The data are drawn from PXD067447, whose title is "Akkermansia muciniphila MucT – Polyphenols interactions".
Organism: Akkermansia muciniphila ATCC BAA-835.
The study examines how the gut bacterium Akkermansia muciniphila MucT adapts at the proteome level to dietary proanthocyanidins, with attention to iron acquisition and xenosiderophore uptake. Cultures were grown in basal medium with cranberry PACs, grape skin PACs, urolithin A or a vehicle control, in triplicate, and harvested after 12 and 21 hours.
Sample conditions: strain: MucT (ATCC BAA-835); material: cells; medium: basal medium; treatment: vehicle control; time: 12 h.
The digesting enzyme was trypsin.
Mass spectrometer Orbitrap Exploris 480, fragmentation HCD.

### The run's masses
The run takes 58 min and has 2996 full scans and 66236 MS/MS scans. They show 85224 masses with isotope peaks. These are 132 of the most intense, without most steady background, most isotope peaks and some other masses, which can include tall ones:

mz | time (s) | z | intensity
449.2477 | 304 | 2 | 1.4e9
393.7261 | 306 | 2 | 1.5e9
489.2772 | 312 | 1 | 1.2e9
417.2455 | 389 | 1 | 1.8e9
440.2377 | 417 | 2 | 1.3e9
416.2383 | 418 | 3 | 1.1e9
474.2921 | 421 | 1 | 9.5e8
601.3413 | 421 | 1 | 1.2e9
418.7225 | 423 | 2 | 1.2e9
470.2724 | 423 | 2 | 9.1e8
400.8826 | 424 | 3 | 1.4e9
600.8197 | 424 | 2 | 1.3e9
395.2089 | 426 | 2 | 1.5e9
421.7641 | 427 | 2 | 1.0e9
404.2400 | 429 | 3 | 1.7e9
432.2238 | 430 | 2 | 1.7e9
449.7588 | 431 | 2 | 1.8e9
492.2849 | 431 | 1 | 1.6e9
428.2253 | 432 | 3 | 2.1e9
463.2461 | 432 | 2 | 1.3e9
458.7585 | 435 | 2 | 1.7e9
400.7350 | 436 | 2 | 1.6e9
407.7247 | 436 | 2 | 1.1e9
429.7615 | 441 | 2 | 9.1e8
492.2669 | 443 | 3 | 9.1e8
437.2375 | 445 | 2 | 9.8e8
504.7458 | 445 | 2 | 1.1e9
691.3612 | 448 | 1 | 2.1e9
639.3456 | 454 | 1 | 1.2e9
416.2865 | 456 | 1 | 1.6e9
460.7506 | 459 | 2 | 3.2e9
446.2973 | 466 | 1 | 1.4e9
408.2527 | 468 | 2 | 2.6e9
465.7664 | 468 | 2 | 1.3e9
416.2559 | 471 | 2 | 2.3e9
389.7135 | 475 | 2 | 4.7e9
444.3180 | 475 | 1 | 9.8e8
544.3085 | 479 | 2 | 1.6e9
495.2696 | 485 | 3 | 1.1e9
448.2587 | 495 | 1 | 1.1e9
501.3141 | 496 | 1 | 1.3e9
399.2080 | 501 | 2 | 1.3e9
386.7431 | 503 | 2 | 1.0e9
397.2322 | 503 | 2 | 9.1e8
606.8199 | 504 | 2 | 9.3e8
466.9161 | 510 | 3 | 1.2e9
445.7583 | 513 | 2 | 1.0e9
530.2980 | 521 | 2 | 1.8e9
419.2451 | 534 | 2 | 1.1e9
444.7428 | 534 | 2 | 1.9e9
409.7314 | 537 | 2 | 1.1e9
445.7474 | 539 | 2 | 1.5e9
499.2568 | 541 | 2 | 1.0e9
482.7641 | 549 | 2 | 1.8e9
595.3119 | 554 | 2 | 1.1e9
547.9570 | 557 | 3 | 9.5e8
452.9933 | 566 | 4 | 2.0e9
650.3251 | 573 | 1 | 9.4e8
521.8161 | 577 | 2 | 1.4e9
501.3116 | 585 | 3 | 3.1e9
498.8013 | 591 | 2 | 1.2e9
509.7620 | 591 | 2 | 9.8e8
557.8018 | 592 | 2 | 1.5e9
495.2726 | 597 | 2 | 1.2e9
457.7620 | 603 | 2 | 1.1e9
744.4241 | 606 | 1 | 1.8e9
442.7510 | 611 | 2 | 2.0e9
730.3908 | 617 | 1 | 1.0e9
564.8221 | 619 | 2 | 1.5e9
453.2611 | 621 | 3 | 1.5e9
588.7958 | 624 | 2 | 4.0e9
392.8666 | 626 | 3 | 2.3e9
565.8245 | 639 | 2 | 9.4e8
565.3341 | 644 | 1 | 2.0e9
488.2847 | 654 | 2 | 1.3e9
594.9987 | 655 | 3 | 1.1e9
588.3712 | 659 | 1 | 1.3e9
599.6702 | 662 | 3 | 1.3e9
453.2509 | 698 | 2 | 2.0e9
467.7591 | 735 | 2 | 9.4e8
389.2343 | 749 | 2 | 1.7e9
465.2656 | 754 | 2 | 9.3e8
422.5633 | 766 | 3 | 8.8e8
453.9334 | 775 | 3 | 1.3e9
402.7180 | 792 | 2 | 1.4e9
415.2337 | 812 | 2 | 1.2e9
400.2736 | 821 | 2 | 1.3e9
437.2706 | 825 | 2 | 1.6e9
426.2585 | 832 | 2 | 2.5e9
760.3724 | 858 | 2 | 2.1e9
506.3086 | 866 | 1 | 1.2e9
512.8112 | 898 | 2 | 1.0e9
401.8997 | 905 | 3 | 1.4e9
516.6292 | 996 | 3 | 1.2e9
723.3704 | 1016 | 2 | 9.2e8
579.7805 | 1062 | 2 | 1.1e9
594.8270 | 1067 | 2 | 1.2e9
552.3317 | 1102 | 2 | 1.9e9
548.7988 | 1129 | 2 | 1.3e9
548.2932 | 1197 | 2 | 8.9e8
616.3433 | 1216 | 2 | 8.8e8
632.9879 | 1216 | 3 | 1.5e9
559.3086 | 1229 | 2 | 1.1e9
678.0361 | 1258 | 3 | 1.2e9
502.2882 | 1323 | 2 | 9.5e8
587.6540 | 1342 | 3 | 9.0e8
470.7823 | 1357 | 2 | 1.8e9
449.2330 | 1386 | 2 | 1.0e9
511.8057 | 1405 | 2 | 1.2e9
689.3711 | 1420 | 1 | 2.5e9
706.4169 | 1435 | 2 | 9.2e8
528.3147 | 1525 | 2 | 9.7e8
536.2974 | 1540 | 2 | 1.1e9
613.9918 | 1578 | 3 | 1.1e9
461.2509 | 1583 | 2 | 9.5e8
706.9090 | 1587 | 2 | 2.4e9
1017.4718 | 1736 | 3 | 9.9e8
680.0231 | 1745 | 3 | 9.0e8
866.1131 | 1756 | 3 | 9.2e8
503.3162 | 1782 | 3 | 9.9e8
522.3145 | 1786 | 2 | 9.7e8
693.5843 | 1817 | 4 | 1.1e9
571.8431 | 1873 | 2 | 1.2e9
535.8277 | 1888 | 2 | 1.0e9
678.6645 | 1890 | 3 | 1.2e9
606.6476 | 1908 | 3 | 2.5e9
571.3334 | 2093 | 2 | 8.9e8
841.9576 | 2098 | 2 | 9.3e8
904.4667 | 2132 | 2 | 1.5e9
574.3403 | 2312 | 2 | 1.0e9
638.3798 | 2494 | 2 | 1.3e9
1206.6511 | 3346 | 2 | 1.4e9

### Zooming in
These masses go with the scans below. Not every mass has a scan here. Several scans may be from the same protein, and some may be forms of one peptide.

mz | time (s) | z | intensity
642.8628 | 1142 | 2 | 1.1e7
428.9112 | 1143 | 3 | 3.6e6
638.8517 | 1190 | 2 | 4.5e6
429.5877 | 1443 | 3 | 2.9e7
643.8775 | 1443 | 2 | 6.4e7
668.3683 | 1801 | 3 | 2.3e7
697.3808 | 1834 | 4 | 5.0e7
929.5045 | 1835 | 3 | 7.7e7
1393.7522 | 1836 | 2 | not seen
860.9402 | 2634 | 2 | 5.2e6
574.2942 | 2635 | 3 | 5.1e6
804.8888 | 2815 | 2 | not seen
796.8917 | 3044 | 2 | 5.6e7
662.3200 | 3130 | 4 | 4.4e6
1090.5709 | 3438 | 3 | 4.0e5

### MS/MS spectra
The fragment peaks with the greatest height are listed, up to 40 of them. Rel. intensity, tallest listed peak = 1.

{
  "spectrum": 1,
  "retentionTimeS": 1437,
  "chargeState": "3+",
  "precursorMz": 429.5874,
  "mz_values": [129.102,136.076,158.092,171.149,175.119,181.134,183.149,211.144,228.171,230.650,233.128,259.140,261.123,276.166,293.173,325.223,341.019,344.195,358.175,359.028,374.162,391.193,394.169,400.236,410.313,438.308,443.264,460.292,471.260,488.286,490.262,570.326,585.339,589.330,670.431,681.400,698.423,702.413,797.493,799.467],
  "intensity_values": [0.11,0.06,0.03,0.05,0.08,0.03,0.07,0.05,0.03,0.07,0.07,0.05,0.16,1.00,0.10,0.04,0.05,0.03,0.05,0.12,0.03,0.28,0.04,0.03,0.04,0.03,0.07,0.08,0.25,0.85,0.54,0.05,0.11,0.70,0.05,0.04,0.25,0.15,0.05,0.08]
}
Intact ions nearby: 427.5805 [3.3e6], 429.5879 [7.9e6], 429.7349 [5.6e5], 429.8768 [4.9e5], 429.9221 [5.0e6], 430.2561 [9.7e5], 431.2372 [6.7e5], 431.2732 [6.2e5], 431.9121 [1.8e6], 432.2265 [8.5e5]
Ions assigned: 175.119 (y_1); 276.166 (y_2); 391.193 (y_3); 490.262 (y_4); 589.330 (y_5); 702.413 (y_6); 799.467 (y_7); 400.236 (y_7^2); 228.171 (b_2); 325.223 (b_3); 488.286 (b_4); 585.339 (b_5); 293.173 (b_5^2); 698.423 (b_6); 797.493 (b_7); 158.092 (y_1-NH3); 259.140 (y_2-NH3); 374.162 (y_3-NH3); 211.144 (b_2-NH3); 471.260 (b_4-NH3); 681.400 (b_6-NH3); 460.292 (a_4); 670.431 (a_6); 233.128 (PY-CO internal); 261.123 (PY internal); 358.175 (PYP internal); 570.326 (PYPLV internal); 136.076 (imm Y)
Proposed sequence: KVPYPLVVDTR
Est. probability: 0.99
Competing matches: none

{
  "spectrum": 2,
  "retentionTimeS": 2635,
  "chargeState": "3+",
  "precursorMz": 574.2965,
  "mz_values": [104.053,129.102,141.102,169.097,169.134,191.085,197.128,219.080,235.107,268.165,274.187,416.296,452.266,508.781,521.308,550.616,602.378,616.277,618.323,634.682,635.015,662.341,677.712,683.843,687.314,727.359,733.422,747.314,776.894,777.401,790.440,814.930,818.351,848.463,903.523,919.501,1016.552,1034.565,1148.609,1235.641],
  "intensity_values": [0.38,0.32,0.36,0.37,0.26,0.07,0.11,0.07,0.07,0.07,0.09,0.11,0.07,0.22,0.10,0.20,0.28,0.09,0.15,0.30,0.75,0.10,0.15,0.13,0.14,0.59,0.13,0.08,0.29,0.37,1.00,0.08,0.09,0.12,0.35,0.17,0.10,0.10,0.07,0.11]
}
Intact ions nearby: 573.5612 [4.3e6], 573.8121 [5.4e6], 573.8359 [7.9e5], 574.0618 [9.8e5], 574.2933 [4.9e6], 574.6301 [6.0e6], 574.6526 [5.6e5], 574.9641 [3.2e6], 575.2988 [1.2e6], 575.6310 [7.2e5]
Ions assigned: 416.296 (y_3); 602.378 (y_4); 733.422 (y_5); 790.440 (y_6); 903.523 (y_7); 452.266 (y_7^2); 1034.565 (y_8); 1148.609 (y_9); 1235.641 (y_10); 618.323 (y_10^2); 683.843 (y_11^2); 727.359 (y_12^2); 776.894 (y_13^2); 550.616 (y_14^3); 169.097 (b_2); 268.165 (b_3); 687.314 (b_7); 818.351 (b_8); 129.102 (y_1-H2O); 141.102 (a_2); 169.134 (PV-CO internal); 191.085 (SM-CO internal); 197.128 (PV internal); 219.080 (SM internal); 616.277 (PVSMSN internal); 104.053 (imm M); 777.401 (y_13^2 iso1)
Proposed sequence: APVSMSNMLGMWLRK
Est. probability: 0.99
Competing matches: none

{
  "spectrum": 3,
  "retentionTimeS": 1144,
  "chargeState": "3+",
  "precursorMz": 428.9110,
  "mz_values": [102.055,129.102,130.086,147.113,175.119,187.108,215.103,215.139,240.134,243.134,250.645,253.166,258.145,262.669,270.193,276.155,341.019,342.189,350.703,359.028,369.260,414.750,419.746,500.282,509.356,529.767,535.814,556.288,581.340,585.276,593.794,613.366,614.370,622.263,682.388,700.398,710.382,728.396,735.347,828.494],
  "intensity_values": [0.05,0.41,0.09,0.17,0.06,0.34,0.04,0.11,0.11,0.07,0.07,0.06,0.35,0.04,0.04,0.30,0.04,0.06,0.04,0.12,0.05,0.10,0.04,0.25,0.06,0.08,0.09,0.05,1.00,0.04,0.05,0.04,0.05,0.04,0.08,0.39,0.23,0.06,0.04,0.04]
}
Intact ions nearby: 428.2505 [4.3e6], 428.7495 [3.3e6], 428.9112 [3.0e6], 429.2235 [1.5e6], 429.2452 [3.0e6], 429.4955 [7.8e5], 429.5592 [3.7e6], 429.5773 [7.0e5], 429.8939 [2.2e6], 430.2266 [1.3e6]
Ions assigned: 175.119 (y_1); 700.398 (y_6); 350.703 (y_6^2); 828.494 (y_7); 414.750 (y_7^2); 535.814 (y_9^2); 215.103 (b_2); 342.189 (y_6-NH3^2); 187.108 (a_2); 102.055 (imm E)
Proposed sequence: DVLEKPEVISR
Est. probability: 0.99
Competing matches: none

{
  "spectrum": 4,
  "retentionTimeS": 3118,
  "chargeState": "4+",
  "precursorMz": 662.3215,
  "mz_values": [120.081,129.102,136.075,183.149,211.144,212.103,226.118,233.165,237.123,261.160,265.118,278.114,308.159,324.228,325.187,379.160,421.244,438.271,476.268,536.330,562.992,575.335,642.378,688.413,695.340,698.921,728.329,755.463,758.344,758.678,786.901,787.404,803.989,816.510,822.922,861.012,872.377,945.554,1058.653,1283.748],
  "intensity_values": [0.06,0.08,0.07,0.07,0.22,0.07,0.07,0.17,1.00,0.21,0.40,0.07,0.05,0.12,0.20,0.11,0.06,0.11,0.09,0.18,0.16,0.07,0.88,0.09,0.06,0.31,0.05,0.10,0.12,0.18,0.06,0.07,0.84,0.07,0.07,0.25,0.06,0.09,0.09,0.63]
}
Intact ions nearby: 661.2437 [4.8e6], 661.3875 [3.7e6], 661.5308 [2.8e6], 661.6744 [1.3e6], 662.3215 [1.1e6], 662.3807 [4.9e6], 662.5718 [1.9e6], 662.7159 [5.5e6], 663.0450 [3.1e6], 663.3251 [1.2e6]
Ions assigned: nothing assigned
Proposed sequence: unassigned
Several fragments fit a peptide of similar m/z: TYNPLLPQIEKLVAVMR (3+), giving 265.118 (b_2); 379.160 (b_3); 476.268 (y_4); 575.335 (y_5); 688.413 (y_6); 816.510 (y_7); 945.554 (y_8); 1283.748 (y_11)

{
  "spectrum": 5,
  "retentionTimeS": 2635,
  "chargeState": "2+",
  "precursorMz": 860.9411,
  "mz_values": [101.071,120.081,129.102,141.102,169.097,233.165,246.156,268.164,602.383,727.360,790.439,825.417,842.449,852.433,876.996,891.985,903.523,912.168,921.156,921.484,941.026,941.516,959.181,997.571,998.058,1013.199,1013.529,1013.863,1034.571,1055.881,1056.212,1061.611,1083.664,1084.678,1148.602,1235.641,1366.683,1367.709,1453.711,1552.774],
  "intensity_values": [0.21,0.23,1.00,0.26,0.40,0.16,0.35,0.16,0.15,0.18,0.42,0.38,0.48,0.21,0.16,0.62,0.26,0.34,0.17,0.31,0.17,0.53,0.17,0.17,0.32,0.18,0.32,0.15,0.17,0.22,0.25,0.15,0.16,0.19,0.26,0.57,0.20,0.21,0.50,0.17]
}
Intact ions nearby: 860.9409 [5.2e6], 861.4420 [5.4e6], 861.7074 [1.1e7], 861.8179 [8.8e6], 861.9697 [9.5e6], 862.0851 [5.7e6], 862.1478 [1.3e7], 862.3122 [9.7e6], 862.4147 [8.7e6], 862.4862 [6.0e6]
The same neutral mass as scan 2, at another charge and at about the same time. Recurring here: that scan's b_3, y_4, y_6, y_7, y_8, y_9, y_10 and y_12^2.
Ions assigned: 602.383 (y_4); 790.439 (y_6); 903.523 (y_7); 1034.571 (y_8); 1148.602 (y_9); 1235.641 (y_10); 1366.683 (y_11); 1453.711 (y_12); 727.360 (y_12^2); 1552.774 (y_13); 825.417 (y_14^2); 169.097 (b_2); 268.164 (b_3); 129.102 (y_1-H2O); 141.102 (a_2); 852.433 (precursor-NH3^2)
Proposed sequence: APVSMSNMLGMWLRK
Est. probability: 0.99
Competing matches: none

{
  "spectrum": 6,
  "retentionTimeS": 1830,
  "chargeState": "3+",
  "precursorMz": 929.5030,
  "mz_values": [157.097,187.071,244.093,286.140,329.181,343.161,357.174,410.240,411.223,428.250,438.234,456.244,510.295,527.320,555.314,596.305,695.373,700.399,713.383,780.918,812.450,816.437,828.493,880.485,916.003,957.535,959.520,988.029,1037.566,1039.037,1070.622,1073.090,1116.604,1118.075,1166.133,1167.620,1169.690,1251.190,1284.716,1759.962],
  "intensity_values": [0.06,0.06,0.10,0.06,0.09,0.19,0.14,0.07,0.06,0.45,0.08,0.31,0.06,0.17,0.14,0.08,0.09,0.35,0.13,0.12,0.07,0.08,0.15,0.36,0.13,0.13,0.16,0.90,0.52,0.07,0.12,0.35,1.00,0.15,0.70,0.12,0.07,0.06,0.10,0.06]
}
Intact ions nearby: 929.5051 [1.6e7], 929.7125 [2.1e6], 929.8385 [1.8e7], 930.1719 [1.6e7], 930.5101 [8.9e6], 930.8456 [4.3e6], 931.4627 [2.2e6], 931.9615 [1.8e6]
Ions assigned: 700.399 (y_6); 828.493 (y_7); 957.535 (y_8); 1070.622 (y_9); 1169.690 (y_10); 1284.716 (y_11); 1759.962 (y_15); 880.485 (y_15^2); 916.003 (y_16^2); 959.520 (y_17^2); 988.029 (y_18^2); 1037.566 (y_19^2); 1073.090 (y_20^2); 1116.604 (y_21^2); 1166.133 (y_22^2); 1251.190 (y_24^2); 157.097 (b_2); 286.140 (b_3); 343.161 (b_4); 456.244 (b_5); 555.314 (b_6); 713.383 (b_8); 812.450 (b_9); 438.234 (b_5-H2O); 695.373 (b_8-H2O); 428.250 (a_5); 527.320 (a_6); 187.071 (GE internal); 244.093 (GEG internal)
Proposed sequence: VGEGIVSAVGSAPSYKDVLEKPEVISR
Est. probability: 0.99
Competing matches: none

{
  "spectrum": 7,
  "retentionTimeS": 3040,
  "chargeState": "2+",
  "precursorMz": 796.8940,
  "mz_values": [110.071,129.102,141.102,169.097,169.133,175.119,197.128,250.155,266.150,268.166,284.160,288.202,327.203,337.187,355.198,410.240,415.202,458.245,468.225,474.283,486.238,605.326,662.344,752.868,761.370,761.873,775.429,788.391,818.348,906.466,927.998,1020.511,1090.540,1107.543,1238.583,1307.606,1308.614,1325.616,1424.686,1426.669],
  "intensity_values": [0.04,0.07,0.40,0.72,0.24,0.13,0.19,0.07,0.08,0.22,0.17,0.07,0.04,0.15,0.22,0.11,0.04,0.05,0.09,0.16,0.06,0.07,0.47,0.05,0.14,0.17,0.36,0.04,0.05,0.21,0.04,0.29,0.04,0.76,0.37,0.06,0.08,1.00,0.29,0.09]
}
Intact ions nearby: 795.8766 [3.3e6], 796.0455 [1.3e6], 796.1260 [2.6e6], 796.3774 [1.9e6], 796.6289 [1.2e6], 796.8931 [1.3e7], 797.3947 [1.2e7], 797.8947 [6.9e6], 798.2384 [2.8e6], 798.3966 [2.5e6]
Relative to scan 5, this peptide measures about 128.09 Da lighter. Recurring here: that scan's b_2 and b_3. Moved by the same mass: that scan's y_4 to 474.283 (y_3 here), y_6 to 662.344 (y_5 here), y_7 to 775.429 (y_6 here), y_8 to 906.466 (y_7 here), y_9 to 1020.511 (y_8 here).
Ions assigned: 175.119 (y_1); 288.202 (y_2); 474.283 (y_3); 605.326 (y_4); 662.344 (y_5); 775.429 (y_6); 906.466 (y_7); 1020.511 (y_8); 1107.543 (y_9); 1238.583 (y_10); 1325.616 (y_11); 1424.686 (y_12); 761.370 (y_13^2); 169.097 (b_2); 268.166 (b_3); 355.198 (b_4); 486.238 (b_5); 818.348 (b_8); 1307.606 (y_11-H2O); 250.155 (b_3-H2O); 337.187 (b_4-H2O); 468.225 (b_5-H2O); 141.102 (a_2); 327.203 (a_4); 458.245 (a_5); 169.133 (PV-CO internal); 197.128 (PV internal); 266.150 (PVS-H2O internal); 284.160 (PVS internal); 415.202 (PVSM internal); 761.873 (y_13^2 iso1); 1308.614 (y_11-H2O iso1)
Proposed sequence: APVSMSNMLGMWLR
Est. probability: 0.99
Competing matches: none

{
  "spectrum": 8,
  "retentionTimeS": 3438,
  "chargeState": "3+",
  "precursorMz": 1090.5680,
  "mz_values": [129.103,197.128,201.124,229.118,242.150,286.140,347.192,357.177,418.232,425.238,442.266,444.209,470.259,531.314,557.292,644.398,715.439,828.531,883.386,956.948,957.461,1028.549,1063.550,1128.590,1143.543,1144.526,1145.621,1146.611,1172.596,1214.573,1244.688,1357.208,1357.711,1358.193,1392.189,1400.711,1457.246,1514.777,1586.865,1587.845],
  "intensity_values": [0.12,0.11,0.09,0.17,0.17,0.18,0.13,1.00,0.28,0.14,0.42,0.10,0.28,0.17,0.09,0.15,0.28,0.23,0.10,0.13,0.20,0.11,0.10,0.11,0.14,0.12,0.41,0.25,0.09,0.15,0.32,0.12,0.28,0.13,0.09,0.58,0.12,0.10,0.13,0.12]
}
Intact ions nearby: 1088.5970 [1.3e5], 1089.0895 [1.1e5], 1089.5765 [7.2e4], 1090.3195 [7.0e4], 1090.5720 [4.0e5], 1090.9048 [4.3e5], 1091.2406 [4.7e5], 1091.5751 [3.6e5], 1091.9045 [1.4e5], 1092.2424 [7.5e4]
Ions assigned: 347.192 (y_3); 418.232 (y_4); 531.314 (y_5); 644.398 (y_6); 715.439 (y_7); 828.531 (y_8); 1145.621 (y_11); 1244.688 (y_12); 1586.865 (y_16); 1357.208 (y_26^2); 1400.711 (y_27^2); 1457.246 (y_28^2); 1514.777 (y_29^2); 242.150 (b_3); 357.177 (b_4); 470.259 (b_5); 557.292 (b_6); 1144.526 (b_11); 956.948 (b_19^2); 129.103 (y_1-H2O); 1128.590 (y_11-NH3); 1392.189 (y_27-NH3^2); 442.266 (a_5); 201.124 (IS internal); 229.118 (LD internal); 286.140 (GLD internal); 1357.711 (y_26^2 iso1)
Proposed sequence: AGLDISTDELEAHFLAGGDIVDCVLALIAAEK
Est. probability: 0.90
Competing matches: none

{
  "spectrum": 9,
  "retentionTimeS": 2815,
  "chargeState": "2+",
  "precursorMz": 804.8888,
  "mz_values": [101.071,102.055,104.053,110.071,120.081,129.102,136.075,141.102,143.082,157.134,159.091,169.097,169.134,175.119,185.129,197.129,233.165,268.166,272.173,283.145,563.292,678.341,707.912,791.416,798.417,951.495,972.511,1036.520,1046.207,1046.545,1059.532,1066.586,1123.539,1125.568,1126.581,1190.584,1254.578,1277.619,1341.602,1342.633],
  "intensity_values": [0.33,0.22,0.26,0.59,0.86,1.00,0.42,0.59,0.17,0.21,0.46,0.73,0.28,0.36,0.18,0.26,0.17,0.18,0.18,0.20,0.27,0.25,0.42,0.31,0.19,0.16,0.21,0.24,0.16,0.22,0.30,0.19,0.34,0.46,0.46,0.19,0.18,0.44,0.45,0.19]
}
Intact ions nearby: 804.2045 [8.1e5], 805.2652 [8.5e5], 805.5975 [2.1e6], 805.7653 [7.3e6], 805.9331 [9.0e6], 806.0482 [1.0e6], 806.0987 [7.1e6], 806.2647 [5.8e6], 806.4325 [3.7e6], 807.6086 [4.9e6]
Relative to scan 7, the neutral mass is about 15.99 Da heavier. Shared peaks include that scan's b_2, b_3 and y_1. Moved by the same mass: that scan's y_5 to 678.341, y_6 to 791.416, y_8 to 1036.520, y_9 to 1123.539, y_10 to 1254.578.
Ions assigned: 175.119 (y_1); 678.341 (y_5); 791.416 (y_6); 1036.520 (y_8); 1123.539 (y_9); 1254.578 (y_10); 1341.602 (y_11); 169.097 (b_2); 268.166 (b_3); 972.511 (y_8-CH4SO); 1190.584 (y_10-CH4SO); 1277.619 (y_11-CH4SO); 141.102 (a_2); 104.053 (imm M); 159.091 (imm W)
Proposed sequence: APVSMSNMLGM(ox)WLR
Est. probability: 0.98
Competing matches: none

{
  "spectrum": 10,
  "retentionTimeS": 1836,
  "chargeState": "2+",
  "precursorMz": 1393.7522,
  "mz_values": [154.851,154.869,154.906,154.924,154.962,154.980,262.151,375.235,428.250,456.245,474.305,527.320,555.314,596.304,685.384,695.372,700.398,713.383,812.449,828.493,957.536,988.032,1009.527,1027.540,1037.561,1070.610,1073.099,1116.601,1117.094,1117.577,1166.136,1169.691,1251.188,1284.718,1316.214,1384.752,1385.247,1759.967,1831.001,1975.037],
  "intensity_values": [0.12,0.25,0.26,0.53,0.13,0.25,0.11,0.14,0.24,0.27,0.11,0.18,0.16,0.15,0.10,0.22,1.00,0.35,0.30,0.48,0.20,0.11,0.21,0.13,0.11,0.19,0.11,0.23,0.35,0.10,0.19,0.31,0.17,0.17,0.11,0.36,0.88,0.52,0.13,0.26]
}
The same neutral mass as scan 6, in a different charge state and at about the same time. The peaks in common include scan 6's y_10, y_11, y_15, y_18^2, y_19^2, y_21^2, y_22^2 and y_24^2.
Ions assigned: 262.151 (y_2); 375.235 (y_3); 474.305 (y_4); 700.398 (y_6); 828.493 (y_7); 957.536 (y_8); 1070.610 (y_9); 1169.691 (y_10); 1284.718 (y_11); 1759.967 (y_15); 1831.001 (y_16); 1975.037 (y_18); 988.032 (y_18^2); 1037.561 (y_19^2); 1116.601 (y_21^2); 1166.136 (y_22^2); 1251.188 (y_24^2); 456.245 (b_5); 555.314 (b_6); 713.383 (b_8); 812.449 (b_9); 1027.540 (b_12); 695.372 (b_8-H2O); 1009.527 (b_12-H2O); 428.250 (a_5); 527.320 (a_6); 685.384 (a_8); 1384.752 (precursor-H2O^2); 1385.247 (precursor-NH3^2); 1117.094 (y_21^2 iso1)
Proposed sequence: VGEGIVSAVGSAPSYKDVLEKPEVISR
Est. probability: 0.99
Competing matches: none

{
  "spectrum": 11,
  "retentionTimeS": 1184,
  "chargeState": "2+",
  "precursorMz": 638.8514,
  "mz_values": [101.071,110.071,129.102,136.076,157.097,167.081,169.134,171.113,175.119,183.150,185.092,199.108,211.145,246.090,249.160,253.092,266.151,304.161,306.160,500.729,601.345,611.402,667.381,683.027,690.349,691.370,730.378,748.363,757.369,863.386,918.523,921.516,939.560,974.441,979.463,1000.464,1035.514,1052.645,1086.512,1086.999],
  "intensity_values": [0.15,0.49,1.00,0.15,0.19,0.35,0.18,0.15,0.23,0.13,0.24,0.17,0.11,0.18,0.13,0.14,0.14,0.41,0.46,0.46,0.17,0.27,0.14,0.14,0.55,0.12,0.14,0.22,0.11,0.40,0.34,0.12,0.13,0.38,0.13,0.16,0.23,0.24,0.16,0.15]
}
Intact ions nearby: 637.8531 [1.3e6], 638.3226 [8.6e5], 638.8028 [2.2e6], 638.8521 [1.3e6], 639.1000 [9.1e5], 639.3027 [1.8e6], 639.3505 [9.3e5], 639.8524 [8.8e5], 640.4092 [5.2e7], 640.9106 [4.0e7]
Ions assigned: 918.523 (y_9); 246.090 (b_3); 129.102 (y_1-H2O)
Proposed sequence: ACAIDLAVKGTSK
Est. probability: 0.60
Competing matches: DGGKKNVETTVK via the M+1 peak (confidence 0.10)
More than one peptide fits the precursor and some of the fragments.

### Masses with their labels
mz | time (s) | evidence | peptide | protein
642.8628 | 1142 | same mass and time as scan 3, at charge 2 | DVLEKPEVISR | floA
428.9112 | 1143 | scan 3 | DVLEKPEVISR | floA
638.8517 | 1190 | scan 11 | ACAIDLAVKGTSK (uncertain) | floA, if the peptide is right
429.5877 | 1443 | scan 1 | KVPYPLVVDTR | floA
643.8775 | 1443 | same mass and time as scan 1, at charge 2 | KVPYPLVVDTR | floA
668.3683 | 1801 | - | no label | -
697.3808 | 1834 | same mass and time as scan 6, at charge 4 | VGEGIVSAVGSAPSYKDVLEKPEVISR | floA
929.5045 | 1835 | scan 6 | VGEGIVSAVGSAPSYKDVLEKPEVISR | floA
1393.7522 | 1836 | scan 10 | VGEGIVSAVGSAPSYKDVLEKPEVISR | floA
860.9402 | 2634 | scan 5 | APVSMSNMLGMWLRK | floA
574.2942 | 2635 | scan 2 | APVSMSNMLGMWLRK | floA
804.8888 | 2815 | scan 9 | APVSMSNMLGM(ox)WLR | floA
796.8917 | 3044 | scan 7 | APVSMSNMLGMWLR | floA
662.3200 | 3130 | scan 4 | no label | -
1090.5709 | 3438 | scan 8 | AGLDISTDELEAHFLAGGDIVDCVLALIAAEK | floA

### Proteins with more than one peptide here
- Scans 1, 2, 3, 5, 6, 7, 8, 9 and 10: 6 peptides of Flotillin-like protein FloA (floA, B2UQ16). These scans cover residues 49-73, 79-110 and 197-223 of its 349 residues. Scan 11 may belong here too.